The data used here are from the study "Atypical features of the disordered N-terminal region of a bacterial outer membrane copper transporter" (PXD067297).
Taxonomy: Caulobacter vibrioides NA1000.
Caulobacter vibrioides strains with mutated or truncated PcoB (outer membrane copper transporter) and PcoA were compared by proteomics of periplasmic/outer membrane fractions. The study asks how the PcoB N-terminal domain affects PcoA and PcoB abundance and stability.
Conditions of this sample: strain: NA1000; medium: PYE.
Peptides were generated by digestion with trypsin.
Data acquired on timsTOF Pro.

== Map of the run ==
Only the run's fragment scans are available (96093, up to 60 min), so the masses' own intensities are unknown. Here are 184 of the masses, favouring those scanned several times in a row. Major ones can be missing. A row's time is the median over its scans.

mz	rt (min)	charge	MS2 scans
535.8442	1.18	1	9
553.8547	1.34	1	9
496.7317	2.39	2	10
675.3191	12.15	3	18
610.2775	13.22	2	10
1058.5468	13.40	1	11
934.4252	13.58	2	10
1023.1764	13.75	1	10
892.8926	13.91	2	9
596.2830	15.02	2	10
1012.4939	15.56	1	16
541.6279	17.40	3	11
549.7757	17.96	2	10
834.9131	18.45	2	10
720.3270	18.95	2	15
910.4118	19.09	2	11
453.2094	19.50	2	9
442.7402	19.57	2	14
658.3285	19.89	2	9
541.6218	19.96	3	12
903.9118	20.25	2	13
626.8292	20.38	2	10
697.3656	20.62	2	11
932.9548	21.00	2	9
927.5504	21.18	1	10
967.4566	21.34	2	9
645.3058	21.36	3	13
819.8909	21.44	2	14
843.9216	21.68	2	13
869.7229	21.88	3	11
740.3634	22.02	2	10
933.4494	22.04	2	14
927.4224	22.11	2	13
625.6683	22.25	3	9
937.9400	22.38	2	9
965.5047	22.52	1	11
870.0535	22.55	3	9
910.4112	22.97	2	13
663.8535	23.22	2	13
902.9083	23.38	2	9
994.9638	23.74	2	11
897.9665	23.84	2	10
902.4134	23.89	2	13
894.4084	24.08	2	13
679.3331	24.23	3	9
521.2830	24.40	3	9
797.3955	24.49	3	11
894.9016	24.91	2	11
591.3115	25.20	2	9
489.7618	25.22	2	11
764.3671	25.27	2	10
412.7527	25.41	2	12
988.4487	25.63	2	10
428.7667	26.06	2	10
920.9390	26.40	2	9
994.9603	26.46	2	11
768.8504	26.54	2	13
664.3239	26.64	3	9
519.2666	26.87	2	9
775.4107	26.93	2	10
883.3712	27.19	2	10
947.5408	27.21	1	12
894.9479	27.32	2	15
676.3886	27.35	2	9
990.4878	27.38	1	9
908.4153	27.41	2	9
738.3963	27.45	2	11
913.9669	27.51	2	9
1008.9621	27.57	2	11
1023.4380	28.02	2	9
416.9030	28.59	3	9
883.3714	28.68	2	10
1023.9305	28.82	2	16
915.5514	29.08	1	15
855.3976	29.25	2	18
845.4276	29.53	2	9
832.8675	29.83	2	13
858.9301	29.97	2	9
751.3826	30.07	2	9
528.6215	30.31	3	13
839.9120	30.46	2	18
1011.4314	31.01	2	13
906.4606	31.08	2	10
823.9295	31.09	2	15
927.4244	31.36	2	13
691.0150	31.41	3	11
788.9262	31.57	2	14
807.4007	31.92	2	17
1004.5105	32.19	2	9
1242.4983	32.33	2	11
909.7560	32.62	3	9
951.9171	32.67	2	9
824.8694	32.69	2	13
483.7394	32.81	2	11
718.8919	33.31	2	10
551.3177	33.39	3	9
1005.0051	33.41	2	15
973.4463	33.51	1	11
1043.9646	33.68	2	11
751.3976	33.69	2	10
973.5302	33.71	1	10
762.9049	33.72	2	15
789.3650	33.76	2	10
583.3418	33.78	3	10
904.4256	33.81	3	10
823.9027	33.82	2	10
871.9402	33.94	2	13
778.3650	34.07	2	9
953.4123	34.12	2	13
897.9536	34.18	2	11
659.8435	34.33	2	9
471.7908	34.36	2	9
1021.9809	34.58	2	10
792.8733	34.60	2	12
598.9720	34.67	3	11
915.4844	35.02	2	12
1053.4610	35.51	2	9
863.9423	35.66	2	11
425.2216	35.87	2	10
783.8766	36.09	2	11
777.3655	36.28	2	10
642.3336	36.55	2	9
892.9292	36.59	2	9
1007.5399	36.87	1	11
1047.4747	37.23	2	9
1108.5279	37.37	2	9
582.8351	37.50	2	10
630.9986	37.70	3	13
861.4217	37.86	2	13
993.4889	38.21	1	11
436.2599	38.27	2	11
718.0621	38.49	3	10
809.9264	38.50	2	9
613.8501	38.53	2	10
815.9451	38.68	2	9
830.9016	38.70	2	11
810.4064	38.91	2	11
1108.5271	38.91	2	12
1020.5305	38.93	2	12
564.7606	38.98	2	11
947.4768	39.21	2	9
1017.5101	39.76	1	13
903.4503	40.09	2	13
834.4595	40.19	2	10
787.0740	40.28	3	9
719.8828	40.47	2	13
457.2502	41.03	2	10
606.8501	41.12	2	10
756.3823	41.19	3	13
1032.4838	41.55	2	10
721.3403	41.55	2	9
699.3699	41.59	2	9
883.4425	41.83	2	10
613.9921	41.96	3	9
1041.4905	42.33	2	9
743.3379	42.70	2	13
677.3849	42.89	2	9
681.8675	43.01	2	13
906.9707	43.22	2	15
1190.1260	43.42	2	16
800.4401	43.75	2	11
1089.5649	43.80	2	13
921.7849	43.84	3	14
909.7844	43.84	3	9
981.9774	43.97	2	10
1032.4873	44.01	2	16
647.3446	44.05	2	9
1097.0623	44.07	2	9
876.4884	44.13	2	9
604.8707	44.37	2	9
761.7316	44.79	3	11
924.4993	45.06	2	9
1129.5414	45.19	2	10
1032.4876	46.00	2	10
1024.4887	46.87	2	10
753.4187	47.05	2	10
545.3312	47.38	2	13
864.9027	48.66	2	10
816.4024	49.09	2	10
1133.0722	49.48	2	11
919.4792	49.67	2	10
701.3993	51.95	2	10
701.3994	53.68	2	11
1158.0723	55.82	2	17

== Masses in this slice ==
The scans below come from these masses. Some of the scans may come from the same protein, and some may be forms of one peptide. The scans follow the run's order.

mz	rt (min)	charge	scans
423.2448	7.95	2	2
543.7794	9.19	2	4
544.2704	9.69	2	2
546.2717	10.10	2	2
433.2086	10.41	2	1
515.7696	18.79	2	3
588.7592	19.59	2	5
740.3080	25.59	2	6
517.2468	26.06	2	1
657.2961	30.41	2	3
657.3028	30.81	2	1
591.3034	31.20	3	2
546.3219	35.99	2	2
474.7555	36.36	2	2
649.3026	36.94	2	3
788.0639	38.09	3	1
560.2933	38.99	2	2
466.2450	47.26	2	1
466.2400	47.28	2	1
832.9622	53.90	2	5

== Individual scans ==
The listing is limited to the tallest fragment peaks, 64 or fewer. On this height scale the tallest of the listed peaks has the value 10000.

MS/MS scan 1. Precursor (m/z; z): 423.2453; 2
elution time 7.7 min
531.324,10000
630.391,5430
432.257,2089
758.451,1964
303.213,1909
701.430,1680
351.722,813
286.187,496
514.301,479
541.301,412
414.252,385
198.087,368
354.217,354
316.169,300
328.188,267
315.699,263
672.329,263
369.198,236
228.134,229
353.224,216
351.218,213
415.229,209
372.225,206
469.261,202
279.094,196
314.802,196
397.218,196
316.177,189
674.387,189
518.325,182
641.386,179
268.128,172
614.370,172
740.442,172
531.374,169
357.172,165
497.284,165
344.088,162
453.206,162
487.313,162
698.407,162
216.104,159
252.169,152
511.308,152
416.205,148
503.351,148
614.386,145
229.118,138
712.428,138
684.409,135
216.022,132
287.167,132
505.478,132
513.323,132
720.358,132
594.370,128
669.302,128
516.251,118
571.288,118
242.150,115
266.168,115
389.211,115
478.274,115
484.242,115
Peptide candidates:
1) SGAVVEKR 0.99
Source protein: Leucine--tRNA ligase (leuS, B8GW27)
Labelled peaks: b3-H2O = 198.087, int. GAV = 228.134, int. VE = 229.118, y4(2+) = 266.168, y2-NH3 = 286.187, y2 = 303.213, y5(2+) = 315.699, int. VVE = 328.188, y6(2+) = 351.218, y3-NH3 = 415.229, y3 = 432.257, y4-NH3 = 514.301, y4 = 531.324, y5 = 630.391, y6-NH3 = 684.409, y6 = 701.430, y7-H2O = 740.442, y7 = 758.451

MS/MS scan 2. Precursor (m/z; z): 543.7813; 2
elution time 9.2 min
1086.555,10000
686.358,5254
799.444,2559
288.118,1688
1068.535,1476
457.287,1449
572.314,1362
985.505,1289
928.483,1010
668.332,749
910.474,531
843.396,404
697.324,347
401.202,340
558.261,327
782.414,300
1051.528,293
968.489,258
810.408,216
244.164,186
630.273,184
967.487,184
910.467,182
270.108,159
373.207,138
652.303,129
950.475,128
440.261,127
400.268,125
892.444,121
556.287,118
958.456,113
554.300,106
Peptide candidates:
1) TGEINDGRPK 0.99
Source protein: Leucine--tRNA ligase (leuS, B8GW27)
Labelled peaks: y2 = 244.164, b3-H2O = 270.108, b3 = 288.118, a4 = 373.207, y3 = 400.268, b4 = 401.202, y4-NH3 = 440.261, y4 = 457.287, y5-H2O = 554.300, y5 = 572.314, b6 = 630.273, y6 = 686.358, y7-NH3 = 782.414, y7 = 799.444, b8 = 843.396, y8-H2O = 910.474, y8 = 928.483, y9-H2O = 967.487, y9-NH3 = 968.489, y9 = 985.505, parent = 1086.555

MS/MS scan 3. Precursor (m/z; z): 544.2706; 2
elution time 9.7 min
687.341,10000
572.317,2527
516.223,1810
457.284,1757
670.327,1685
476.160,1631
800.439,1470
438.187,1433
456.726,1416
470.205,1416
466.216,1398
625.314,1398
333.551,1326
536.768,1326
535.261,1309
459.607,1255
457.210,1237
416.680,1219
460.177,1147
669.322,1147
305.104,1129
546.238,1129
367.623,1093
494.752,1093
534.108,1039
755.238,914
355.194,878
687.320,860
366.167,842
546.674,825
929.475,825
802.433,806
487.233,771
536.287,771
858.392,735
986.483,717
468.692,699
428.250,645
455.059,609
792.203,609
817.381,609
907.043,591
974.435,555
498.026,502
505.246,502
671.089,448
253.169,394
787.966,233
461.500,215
Compared with scan 2, the neutral mass is about 0.98 Da heavier. The peaks in common include that scan's y4 and y5. Shifted by that mass: scan 2's y6 to 687.341, y7 to 800.439, y8 to 929.475, y9 to 986.483.
Peptide candidates:
1) TGEIN[Deamidated]DGRPK 0.99
Source protein: Leucine--tRNA ligase (leuS, B8GW27)
Labelled peaks: y8-NH3(2+) = 456.726, y4 = 457.284, b5 = 516.223, parent-H2O(2+) = 535.261, y5 = 572.317, y6-H2O = 669.322, y6-NH3 = 670.327, y6 = 687.341, y7 = 800.439, y8 = 929.475, y9 = 986.483

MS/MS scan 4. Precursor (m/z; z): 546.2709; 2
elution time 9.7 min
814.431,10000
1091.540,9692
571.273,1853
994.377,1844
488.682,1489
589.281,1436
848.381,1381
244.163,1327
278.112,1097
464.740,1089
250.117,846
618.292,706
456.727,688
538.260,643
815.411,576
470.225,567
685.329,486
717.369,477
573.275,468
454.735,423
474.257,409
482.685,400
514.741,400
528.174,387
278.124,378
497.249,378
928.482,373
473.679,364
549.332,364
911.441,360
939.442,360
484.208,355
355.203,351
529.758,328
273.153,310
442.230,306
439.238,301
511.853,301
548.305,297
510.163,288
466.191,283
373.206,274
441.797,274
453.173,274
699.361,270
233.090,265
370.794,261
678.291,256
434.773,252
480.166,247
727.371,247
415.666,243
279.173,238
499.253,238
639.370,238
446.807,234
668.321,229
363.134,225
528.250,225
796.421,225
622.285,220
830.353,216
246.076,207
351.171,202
Peptide candidates:
1) YNPKDTEPK 0.99
Source protein: Leucine--tRNA ligase (leuS, B8GW27)
Labelled peaks: y2 = 244.163, a2 = 250.117, b2 = 278.112, b6-H2O(2+) = 351.171, y3-H2O = 355.203, y3 = 373.206, int. PKDT = 442.230, y8(2+) = 464.740, y4 = 474.257, y5-H2O = 571.273, y5 = 589.281, b5 = 618.292, int. PKDTEP = 668.321, y6-H2O = 699.361, y6 = 717.369, y7-H2O = 796.421, y7 = 814.431, b7-H2O = 830.353, b7 = 848.381, y8-NH3 = 911.441, y8 = 928.482, parent = 1091.540

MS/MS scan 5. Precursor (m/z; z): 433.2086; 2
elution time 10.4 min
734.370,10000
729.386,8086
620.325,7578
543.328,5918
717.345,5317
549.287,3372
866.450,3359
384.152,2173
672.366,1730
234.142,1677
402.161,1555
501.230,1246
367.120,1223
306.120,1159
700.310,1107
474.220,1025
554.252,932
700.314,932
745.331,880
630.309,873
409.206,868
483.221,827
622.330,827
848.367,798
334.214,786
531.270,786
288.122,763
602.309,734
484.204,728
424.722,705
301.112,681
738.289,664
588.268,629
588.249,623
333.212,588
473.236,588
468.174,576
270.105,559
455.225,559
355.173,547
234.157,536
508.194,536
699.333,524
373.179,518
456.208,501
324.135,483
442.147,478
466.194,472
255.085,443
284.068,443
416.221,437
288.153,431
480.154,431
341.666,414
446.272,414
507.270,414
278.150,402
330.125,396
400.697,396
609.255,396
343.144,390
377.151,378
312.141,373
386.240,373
Peptide candidates:
1) MNADTVSK 0.98
Source protein: Cytidine deaminase (CCNA_03107, A0A0H3CBF2)
Labelled peaks: y2 = 234.142, int. TVS = 288.153, int. NAD = 301.112, y3 = 333.212, int. NADT = 402.161, y5-H2O = 531.270, y5 = 549.287, y6-H2O = 602.309, y6 = 620.325, y7-NH3 = 717.345, y7 = 734.370

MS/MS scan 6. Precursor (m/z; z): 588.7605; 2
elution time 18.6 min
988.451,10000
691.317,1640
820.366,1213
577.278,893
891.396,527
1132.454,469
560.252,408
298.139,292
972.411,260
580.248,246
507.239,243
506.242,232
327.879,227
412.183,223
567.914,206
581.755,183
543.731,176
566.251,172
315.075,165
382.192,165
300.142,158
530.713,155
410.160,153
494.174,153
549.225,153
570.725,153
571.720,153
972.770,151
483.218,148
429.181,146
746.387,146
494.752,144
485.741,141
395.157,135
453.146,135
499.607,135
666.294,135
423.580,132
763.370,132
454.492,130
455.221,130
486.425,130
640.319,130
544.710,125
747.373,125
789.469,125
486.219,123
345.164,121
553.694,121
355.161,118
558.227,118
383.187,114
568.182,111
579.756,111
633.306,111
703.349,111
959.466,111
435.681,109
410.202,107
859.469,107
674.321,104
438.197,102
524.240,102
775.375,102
Peptide candidates:
1) GMPAENAAMER 0.99
Source protein: Leucine--tRNA ligase (leuS, B8GW27)
Labelled peaks: int. PAE = 298.139, int. PAEN = 412.183, int. MPAE = 429.181, int. PAENA = 483.218, y9-NH3(2+) = 486.219, y4 = 506.242, y10(2+) = 560.252, y5 = 577.278, parent-H2O(2+) = 579.756, parent-NH3(2+) = 580.248, y6 = 691.317, y7 = 820.366, y8 = 891.396, y9 = 988.451

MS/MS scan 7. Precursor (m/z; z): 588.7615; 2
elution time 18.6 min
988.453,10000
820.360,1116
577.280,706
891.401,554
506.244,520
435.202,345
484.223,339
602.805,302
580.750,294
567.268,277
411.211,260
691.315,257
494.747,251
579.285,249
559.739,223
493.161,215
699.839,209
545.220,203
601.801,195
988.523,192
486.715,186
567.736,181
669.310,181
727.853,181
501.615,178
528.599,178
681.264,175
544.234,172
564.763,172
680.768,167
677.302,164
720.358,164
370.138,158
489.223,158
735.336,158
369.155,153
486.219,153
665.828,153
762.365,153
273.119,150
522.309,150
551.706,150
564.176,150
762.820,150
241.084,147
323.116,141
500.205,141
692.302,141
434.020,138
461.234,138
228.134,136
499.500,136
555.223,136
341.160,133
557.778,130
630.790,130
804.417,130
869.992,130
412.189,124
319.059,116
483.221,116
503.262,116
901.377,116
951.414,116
Same precursor as scan 6 and at about the same time. The peaks in common include that scan's y4, y5, y6, y7, y8 and y9.
Peptide candidates:
1) GMPAENAAMER 0.99
Source protein: Leucine--tRNA ligase (leuS, B8GW27)
Labelled peaks: y3 = 435.202, int. PAENA = 483.221, y9-NH3(2+) = 486.219, y4 = 506.244, y5 = 577.280, y6 = 691.315, y7 = 820.360, y8 = 891.401, y9 = 988.453

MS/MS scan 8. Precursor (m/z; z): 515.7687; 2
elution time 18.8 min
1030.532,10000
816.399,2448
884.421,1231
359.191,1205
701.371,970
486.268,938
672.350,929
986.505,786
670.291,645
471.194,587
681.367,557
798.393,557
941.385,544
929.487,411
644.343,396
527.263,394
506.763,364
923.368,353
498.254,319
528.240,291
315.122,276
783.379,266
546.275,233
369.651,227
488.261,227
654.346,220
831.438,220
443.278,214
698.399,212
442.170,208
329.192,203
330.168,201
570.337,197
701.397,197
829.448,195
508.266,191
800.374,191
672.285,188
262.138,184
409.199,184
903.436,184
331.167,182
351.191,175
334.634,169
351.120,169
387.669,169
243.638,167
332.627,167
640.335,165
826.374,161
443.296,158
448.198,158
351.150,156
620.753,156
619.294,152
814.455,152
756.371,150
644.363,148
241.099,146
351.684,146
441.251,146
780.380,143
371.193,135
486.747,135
Peptide candidates:
1) TLDRWPDK 0.99
Source protein: Leucine--tRNA ligase (leuS, B8GW27)
Labelled peaks: b4(2+) = 243.638, y2 = 262.138, b3 = 330.168, y5(2+) = 351.191, y3 = 359.191, b4 = 486.268, parent-H2O(2+) = 506.763, y4-H2O = 527.263, y4-NH3 = 528.240, b5-H2O = 654.346, b5 = 672.350, y5 = 701.371, y6-H2O = 798.393, y6 = 816.399, b7 = 884.421, y7 = 929.487, parent = 1030.532

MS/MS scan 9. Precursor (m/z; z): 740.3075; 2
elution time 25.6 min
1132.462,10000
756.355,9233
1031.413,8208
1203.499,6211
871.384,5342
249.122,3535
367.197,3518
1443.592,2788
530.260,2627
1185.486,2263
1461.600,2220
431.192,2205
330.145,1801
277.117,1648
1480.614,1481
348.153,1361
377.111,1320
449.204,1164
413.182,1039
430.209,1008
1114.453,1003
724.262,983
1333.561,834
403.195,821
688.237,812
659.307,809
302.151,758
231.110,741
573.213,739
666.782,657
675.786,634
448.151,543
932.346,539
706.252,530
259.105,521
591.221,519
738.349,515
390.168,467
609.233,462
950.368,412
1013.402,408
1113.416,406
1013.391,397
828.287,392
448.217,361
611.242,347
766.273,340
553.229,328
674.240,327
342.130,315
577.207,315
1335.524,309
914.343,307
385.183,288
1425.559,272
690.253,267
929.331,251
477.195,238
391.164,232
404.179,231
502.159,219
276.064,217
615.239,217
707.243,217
Peptide candidates:
1) EFATC[Carbamidomethyl]DPEYYGK 0.99
Source protein: Leucine--tRNA ligase (leuS, B8GW27)
Labelled peaks: a2 = 249.122, b2-H2O = 259.105, int. C[Carbamidomethyl]D = 276.064, b2 = 277.117, b3-H2O = 330.145, int. DPE = 342.130, b3 = 348.153, y3 = 367.197, int. TC[Carbamidomethyl]D = 377.111, int. PEY = 390.168, b4-H2O = 431.192, int. ATC[Carbamidomethyl]D = 448.151, b4 = 449.204, int. C[Carbamidomethyl]DPE = 502.159, y4 = 530.260, int. PEYY = 553.229, b5-H2O = 591.221, b5 = 609.233, y5 = 659.307, y11-H2O(2+) = 666.782, y11(2+) = 675.786, b6-H2O = 706.252, b6 = 724.262, y6-H2O = 738.349, y6 = 756.355, y7 = 871.384, b8-H2O = 932.346, y8-H2O = 1013.402, y8 = 1031.413, b9 = 1113.416, y9-H2O = 1114.453, y9 = 1132.462, y10-H2O = 1185.486, y10 = 1203.499

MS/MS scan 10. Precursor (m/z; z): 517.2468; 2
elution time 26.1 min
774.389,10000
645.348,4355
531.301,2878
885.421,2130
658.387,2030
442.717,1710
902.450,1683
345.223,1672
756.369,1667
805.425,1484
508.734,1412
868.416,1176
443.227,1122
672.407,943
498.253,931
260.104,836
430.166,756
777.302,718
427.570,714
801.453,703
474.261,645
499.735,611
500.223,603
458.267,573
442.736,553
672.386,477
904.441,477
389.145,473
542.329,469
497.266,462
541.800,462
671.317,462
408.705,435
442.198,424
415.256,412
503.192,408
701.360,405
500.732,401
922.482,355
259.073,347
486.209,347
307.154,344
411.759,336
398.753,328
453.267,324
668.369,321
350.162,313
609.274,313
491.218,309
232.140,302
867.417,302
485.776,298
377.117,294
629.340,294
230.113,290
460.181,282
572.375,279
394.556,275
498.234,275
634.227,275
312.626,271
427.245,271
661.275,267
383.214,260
Peptide candidates:
1) MQENWIGR 0.99
Source protein: Leucine--tRNA ligase (leuS, B8GW27)
Labelled peaks: y2 = 232.140, b2 = 260.104, y3 = 345.223, b3 = 389.145, y7-H2O(2+) = 442.717, b4 = 503.192, parent-NH3(2+) = 508.734, y4 = 531.301, y5 = 645.348, y6-H2O = 756.369, y6 = 774.389, y7-NH3 = 885.421, y7 = 902.450

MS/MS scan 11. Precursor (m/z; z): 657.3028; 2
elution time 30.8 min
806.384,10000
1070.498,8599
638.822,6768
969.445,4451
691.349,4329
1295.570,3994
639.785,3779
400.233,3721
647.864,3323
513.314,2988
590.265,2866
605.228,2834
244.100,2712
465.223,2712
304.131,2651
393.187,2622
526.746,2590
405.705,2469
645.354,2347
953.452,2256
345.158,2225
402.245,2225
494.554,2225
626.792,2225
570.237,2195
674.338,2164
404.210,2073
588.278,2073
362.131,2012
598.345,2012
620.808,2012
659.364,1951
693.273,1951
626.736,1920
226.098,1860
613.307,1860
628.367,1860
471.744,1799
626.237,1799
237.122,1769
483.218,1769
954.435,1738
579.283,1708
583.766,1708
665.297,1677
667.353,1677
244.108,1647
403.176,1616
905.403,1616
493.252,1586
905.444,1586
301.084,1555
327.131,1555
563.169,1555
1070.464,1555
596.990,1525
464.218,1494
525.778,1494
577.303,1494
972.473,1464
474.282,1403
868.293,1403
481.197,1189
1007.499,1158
Peptide candidates:
1) GWTYDNIAAM[Oxidation]R 0.99
Source protein: Leucine--tRNA ligase (leuS, B8GW27)
Labelled peaks: b2-H2O = 226.098, b2 = 244.108, b3 = 345.158, y3 = 393.187, y4-CH4SO = 400.233, y5-CH4SO = 513.314, y9-H2O(2+) = 526.746, y5 = 577.303, b5-H2O = 605.228, y6-NH3 = 674.338, y6 = 691.349, y7 = 806.384, y8-CH4SO = 905.444, y8 = 969.445, y9 = 1070.498

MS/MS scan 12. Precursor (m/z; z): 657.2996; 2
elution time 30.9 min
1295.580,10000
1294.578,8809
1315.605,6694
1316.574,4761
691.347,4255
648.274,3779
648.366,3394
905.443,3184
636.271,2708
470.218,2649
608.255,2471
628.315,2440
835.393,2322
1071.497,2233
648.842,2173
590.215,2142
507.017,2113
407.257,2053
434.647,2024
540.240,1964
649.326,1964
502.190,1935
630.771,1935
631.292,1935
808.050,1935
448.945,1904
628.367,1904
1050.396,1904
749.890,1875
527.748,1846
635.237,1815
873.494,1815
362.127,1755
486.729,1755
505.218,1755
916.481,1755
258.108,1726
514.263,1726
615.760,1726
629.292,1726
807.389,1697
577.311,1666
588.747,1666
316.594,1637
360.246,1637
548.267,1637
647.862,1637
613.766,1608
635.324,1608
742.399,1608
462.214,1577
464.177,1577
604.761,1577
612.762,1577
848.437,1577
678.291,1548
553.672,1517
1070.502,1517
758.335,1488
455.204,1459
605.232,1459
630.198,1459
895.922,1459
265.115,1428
The same precursor as scan 11 and at about the same time. The peaks in common include scan 11's y5, y6 and y9.
Peptide candidates:
1) GWTYDNIAAM[Oxidation]R 0.90
Source protein: Leucine--tRNA ligase (leuS, B8GW27)
Labelled peaks: y5 = 577.311, b5-H2O = 605.232, y6 = 691.347, y8-CH4SO = 905.443, y9 = 1070.502

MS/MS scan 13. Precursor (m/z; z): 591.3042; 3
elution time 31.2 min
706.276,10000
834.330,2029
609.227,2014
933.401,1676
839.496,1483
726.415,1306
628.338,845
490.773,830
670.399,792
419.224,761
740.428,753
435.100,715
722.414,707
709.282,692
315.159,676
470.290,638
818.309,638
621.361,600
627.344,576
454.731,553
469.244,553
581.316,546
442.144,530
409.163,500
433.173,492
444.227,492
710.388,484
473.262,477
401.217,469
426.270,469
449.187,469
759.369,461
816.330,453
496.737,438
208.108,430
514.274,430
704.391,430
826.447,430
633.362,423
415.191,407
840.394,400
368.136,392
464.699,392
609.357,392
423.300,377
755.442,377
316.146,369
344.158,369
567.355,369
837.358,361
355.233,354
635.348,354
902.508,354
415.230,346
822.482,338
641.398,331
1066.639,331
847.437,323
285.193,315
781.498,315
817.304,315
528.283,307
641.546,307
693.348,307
Peptide candidates:
1) VLIAAGSGAVVQPC[Carbamidomethyl]GGC[Carbamidomethyl]R 0.90
Source protein: Cytidine deaminase (CCNA_03107, A0A0H3CBF2)
Labelled peaks: y7-NH3(2+) = 409.163, y4 = 449.187, y5 = 609.227, y6 = 706.276, b9-H2O = 722.414, b9 = 740.428, y7-NH3 = 817.304, y7 = 834.330, b10 = 839.496, y8 = 933.401, b12 = 1066.639

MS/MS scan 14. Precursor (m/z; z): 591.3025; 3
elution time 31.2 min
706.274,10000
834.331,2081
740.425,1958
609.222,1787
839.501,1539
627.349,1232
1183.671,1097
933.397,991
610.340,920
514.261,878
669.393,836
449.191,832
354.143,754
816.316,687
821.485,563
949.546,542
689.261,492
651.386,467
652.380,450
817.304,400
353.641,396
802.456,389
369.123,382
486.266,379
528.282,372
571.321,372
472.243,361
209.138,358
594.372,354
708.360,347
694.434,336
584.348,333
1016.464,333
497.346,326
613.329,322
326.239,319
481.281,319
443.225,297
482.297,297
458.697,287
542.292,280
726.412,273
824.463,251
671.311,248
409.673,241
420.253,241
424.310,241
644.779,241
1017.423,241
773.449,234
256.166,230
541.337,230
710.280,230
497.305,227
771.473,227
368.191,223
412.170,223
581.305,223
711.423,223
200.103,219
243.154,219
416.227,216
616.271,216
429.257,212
Same precursor as scan 13 and at about the same time. Recurring here: scan 13's b9, b10, y4, y5, y6, y7 and y8.
Peptide candidates:
1) VLIAAGSGAVVQPC[Carbamidomethyl]GGC[Carbamidomethyl]R 0.90
Source protein: Cytidine deaminase (CCNA_03107, A0A0H3CBF2)
Labelled peaks: int. AAG = 200.103, int. IAA = 256.166, b3 = 326.239, y6(2+) = 353.641, y4 = 449.191, y8-NH3(2+) = 458.697, y5 = 609.222, b8-H2O = 651.386, b8 = 669.393, y6 = 706.274, b9 = 740.425, y7-NH3 = 817.304, b10-H2O = 821.485, y7 = 834.331, b10 = 839.501, y8 = 933.397

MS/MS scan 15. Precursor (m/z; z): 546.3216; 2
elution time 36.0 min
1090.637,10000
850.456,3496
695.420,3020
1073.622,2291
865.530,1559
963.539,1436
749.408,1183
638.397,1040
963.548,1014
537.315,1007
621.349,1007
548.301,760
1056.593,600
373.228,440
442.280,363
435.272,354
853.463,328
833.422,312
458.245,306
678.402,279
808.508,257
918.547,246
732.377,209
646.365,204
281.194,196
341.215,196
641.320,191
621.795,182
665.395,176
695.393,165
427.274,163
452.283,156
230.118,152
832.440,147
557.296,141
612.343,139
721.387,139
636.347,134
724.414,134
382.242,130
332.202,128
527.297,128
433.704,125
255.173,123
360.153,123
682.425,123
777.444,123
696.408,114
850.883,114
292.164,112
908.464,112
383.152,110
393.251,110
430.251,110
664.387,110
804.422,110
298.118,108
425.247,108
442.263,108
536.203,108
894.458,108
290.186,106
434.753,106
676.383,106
Peptide candidates:
1) KLTQWFLR 0.99
Source protein: Leucine--tRNA ligase (leuS, B8GW27)
Labelled peaks: y3 = 435.272, parent-H2O(2+) = 537.315, y4 = 621.349, y5-NH3 = 732.377, y5 = 749.408, y6-H2O = 832.440, y6-NH3 = 833.422, y6 = 850.456, y7 = 963.539

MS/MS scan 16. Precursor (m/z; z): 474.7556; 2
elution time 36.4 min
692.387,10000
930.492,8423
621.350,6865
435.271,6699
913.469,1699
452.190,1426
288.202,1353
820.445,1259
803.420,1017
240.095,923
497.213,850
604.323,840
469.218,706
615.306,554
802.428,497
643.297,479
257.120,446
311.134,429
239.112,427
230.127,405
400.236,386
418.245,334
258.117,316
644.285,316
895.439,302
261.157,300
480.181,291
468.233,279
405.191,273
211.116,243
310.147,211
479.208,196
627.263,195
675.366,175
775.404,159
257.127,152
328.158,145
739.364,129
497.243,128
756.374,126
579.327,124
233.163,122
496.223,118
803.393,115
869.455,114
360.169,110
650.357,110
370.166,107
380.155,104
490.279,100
Peptide candidates:
1) QQAWFLR 0.99
Source protein: Leucine--tRNA ligase (leuS, B8GW27)
Labelled peaks: int. FL-CO = 233.163, b2-H2O = 239.112, b2-NH3 = 240.095, b2 = 257.127, int. FL = 261.157, y2 = 288.202, b3-H2O = 310.147, b3-NH3 = 311.134, b3 = 328.158, int. AWF = 405.191, y3-NH3 = 418.245, y3 = 435.271, b4-NH3 = 497.213, y4-NH3 = 604.323, y4 = 621.350, b5-H2O = 643.297, b5-NH3 = 644.285, y5-NH3 = 675.366, y5 = 692.387, y6-NH3 = 803.420, y6 = 820.445

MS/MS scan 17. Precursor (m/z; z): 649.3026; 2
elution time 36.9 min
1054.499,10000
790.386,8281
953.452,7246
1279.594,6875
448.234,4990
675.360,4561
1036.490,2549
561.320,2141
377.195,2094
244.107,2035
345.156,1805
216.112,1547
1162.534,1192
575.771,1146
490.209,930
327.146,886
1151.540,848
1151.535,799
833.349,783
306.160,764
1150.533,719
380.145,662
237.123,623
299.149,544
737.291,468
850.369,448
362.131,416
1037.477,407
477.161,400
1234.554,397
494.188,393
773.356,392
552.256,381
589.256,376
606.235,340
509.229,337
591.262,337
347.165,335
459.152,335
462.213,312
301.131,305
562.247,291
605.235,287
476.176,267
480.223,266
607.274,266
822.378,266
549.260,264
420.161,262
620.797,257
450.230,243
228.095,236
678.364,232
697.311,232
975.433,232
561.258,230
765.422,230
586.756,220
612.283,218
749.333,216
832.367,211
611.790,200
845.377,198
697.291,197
Against scan 12, the neutral mass is about 15.99 Da lighter. Shifted by that mass: scan 12's y5 to 561.320, y6 to 675.360, y9 to 1054.499.
Peptide candidates:
1) GWTYDNIAAMR 0.99
Source protein: Leucine--tRNA ligase (leuS, B8GW27)
Labelled peaks: a2 = 216.112, b2 = 244.107, y2 = 306.160, b3-H2O = 327.146, b3 = 345.156, y3 = 377.195, int. TYD = 380.145, y4 = 448.234, b4-H2O = 490.209, int. TYDN = 494.188, y5 = 561.320, b5-H2O = 605.235, y10-H2O(2+) = 611.790, y10-NH3(2+) = 612.283, y10(2+) = 620.797, y6 = 675.360, b6 = 737.291, y7-NH3 = 773.356, y7 = 790.386, a7 = 822.378, b7-H2O = 832.367, b7-NH3 = 833.349, b7 = 850.369, y8 = 953.452, b9-NH3 = 975.433, y9-H2O = 1036.490, y9-NH3 = 1037.477, y9 = 1054.499

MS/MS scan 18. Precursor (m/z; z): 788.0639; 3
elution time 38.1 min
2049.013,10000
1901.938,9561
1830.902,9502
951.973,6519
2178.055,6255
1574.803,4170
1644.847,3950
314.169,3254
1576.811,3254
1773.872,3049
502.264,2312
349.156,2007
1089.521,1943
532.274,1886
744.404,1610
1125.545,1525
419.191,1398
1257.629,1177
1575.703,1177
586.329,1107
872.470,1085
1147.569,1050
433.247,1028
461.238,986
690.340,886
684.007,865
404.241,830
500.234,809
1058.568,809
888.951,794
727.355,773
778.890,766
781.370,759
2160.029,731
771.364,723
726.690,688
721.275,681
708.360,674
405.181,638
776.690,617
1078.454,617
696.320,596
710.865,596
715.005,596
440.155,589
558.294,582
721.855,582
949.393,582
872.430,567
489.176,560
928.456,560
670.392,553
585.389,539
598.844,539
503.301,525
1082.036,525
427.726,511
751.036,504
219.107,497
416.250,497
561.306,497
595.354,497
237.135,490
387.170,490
Peptide candidates:
1) IAEFAGEAC[Carbamidomethyl]EIISVQGGKPTER 0.99
Source protein: Cytidine deaminase (CCNA_03107, A0A0H3CBF2)
Labelled peaks: b3 = 314.169, int. EFAG = 405.181, int. AEFA = 419.191, y8-H2O(2+) = 427.726, a4 = 433.247, b4 = 461.238, y4 = 502.264, b5 = 532.274, y11(2+) = 586.329, y20(3+) = 726.690, y7 = 744.404, b8-H2O = 771.364, y14-NH3(2+) = 778.890, y8 = 872.470, b9 = 949.393, y10 = 1058.568, b10 = 1078.454, y20(2+) = 1089.521, y15 = 1644.847, y16 = 1773.872, y17 = 1830.902, y18 = 1901.938, y19 = 2049.013, y20-H2O = 2160.029, y20 = 2178.055

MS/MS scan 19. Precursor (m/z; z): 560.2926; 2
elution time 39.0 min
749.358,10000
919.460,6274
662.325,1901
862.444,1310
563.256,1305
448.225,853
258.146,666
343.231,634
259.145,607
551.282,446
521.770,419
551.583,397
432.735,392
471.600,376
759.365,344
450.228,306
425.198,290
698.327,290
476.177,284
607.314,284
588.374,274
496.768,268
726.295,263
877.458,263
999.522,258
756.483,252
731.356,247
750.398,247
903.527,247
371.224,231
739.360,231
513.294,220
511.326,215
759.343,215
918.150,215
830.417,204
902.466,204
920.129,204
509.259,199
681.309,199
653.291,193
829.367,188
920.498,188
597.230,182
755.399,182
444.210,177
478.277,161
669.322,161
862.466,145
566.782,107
Peptide candidates:
1) SLGISVDWSR 0.99
Source protein: Leucine--tRNA ligase (leuS, B8GW27)
Labelled peaks: b3 = 258.146, a4 = 343.231, b4 = 371.224, y3 = 448.225, parent-H2O(2+) = 551.282, y4 = 563.256, y5 = 662.325, y6-H2O = 731.356, y6 = 749.358, y7 = 862.444, y8 = 919.460

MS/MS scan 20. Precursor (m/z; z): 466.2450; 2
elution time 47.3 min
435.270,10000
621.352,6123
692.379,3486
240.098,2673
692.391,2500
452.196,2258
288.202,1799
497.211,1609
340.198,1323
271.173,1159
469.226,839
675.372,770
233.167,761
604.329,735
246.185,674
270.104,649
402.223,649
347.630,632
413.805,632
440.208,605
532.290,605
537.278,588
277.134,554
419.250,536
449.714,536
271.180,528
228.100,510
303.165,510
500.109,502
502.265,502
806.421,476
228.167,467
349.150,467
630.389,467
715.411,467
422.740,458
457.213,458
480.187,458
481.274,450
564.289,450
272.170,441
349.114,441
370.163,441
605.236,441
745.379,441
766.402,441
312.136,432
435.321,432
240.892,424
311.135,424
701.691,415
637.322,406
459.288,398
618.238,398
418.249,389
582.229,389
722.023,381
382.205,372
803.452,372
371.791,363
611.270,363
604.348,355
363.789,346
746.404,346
Compared with scan 16, the neutral mass is about 17.02 Da lighter. Recurring here: scan 16's y2, y3, y4 and y5. Shifted by that mass: scan 16's b2 to 240.098, b3 to 311.135.
Peptide candidates:
1) [Gln->pyro-Glu]-QQAWFLR 0.98
Source protein: Leucine--tRNA ligase (leuS, B8GW27)
Labelled peaks: b2 = 240.098, y2-NH3 = 271.180, y2 = 288.202, b3 = 311.135, y3-NH3 = 418.249, y3 = 435.270, b4-NH3 = 480.187, b4 = 497.211, y4-NH3 = 604.329, y4 = 621.352, y5-NH3 = 675.372, y5 = 692.391

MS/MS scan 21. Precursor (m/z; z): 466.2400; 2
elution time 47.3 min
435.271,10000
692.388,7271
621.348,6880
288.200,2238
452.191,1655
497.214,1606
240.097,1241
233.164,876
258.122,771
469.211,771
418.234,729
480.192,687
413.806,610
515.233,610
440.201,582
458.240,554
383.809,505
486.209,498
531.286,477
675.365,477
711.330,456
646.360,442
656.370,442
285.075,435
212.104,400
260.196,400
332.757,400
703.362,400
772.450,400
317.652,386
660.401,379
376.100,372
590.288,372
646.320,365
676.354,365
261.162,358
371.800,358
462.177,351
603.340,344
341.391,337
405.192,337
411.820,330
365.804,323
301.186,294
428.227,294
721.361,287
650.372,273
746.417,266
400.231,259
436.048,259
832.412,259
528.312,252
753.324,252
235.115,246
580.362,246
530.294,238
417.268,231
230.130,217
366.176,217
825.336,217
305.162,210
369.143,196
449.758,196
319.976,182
Same precursor as scan 20 and at about the same time. The peaks in common include scan 20's b2, b4, y2, y3, y4 and y5.
Peptide candidates:
1) [Gln->pyro-Glu]-QQAWFLR 0.95
Source protein: Leucine--tRNA ligase (leuS, B8GW27)
Labelled peaks: a2 = 212.104, int. AW-CO = 230.130, b2 = 240.097, int. AW = 258.122, y2 = 288.200, int. AWF = 405.192, y3 = 435.271, b4-NH3 = 480.192, b4 = 497.214, y4-H2O = 603.340, y4 = 621.348, y5-NH3 = 675.365, y5 = 692.388

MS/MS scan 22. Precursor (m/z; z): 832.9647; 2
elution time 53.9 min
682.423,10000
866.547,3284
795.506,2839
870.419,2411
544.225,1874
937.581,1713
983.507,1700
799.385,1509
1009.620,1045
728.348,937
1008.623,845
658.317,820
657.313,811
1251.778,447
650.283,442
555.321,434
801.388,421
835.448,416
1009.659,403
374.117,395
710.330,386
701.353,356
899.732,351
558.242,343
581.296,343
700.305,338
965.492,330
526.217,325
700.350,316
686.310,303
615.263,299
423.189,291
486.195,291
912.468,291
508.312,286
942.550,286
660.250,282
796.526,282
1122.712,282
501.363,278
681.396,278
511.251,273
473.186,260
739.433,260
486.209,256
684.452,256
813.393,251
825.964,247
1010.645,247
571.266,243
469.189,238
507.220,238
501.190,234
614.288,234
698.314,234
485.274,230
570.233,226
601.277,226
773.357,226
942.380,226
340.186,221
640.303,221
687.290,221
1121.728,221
Peptide candidates:
1) AVEDEIAAALPPLLSR 0.90
Source protein: Cytidine deaminase (CCNA_03107, A0A0H3CBF2)
Labelled peaks: int. EDE = 374.117, int. VEDE = 473.186, int. PPLLS = 508.312, b5-H2O = 526.217, b5 = 544.225, b6 = 657.313, y6 = 682.423, a7 = 700.350, b7-H2O = 710.330, b7 = 728.348, y7 = 795.506, b8 = 799.385, y8 = 866.547, b9 = 870.419, y9 = 937.581, b10-H2O = 965.492, b10 = 983.507, y10 = 1008.623, y10 iso1 = 1009.620

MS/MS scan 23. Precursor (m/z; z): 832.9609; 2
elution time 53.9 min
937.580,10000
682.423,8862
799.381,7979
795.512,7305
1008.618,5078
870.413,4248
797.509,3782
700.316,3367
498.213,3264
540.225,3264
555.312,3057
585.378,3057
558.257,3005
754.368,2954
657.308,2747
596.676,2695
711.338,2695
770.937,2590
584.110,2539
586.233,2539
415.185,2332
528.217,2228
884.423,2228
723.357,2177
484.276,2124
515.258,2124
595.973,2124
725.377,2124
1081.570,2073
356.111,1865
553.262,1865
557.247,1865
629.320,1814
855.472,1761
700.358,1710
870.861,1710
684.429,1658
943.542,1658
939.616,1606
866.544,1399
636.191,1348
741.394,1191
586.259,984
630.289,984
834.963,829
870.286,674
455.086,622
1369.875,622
The same precursor as scan 22 and at about the same time. Shared peaks include scan 22's b6, b8, b9, y6, y7, y8, y9 and y10.
Peptide candidates:
1) AVEDEIAAALPPLLSR 0.90
Source protein: Cytidine deaminase (CCNA_03107, A0A0H3CBF2)
Labelled peaks: b4 = 415.185, b6 = 657.308, y6 = 682.423, y7 = 795.512, b8 = 799.381, y8 = 866.544, b9 = 870.413, y9 = 937.580, y10 = 1008.618

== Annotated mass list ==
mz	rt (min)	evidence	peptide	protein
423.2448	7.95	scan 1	SGAVVEKR	leuS
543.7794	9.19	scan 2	TGEINDGRPK	leuS
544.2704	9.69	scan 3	TGEIN[Deamidated]DGRPK	leuS
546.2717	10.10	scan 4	YNPKDTEPK	leuS
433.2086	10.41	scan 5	MNADTVSK	Cytidine deaminase (A0A0H3CBF2)
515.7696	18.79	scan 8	TLDRWPDK	leuS
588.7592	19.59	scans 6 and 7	GMPAENAAMER	leuS
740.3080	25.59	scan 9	EFATC[Carbamidomethyl]DPEYYGK	leuS
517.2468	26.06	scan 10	MQENWIGR	leuS
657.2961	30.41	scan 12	GWTYDNIAAM[Oxidation]R	leuS
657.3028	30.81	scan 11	GWTYDNIAAM[Oxidation]R	leuS
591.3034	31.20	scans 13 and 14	VLIAAGSGAVVQPC[Carbamidomethyl]GGC[Carbamidomethyl]R	Cytidine deaminase (A0A0H3CBF2)
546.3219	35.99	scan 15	KLTQWFLR	leuS
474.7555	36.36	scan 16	QQAWFLR	leuS
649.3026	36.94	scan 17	GWTYDNIAAMR	leuS
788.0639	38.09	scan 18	IAEFAGEAC[Carbamidomethyl]EIISVQGGKPTER	Cytidine deaminase (A0A0H3CBF2)
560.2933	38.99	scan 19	SLGISVDWSR	leuS
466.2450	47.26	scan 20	[Gln->pyro-Glu]-QQAWFLR	leuS
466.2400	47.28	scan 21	[Gln->pyro-Glu]-QQAWFLR	leuS
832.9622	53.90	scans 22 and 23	AVEDEIAAALPPLLSR	Cytidine deaminase (A0A0H3CBF2)

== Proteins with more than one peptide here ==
- Scans 1, 2, 3, 4, 6, 7, 8, 9, 10, 11, 12, 15, 16, 17, 19, 20 and 21: 11 peptides of Leucine--tRNA ligase (leuS, B8GW27). These scans cover residues 4-12, 25-34, 83-93, 99-109, 114-142, 179-194, 208-215 and 219-226 of its 861 residues.
- Scans 5, 13, 14, 18, 22 and 23: 4 peptides of Cytidine deaminase (CCNA_03107, A0A0H3CBF2). These scans cover residues 1-24, 82-99 and 102-123 of its 140 residues.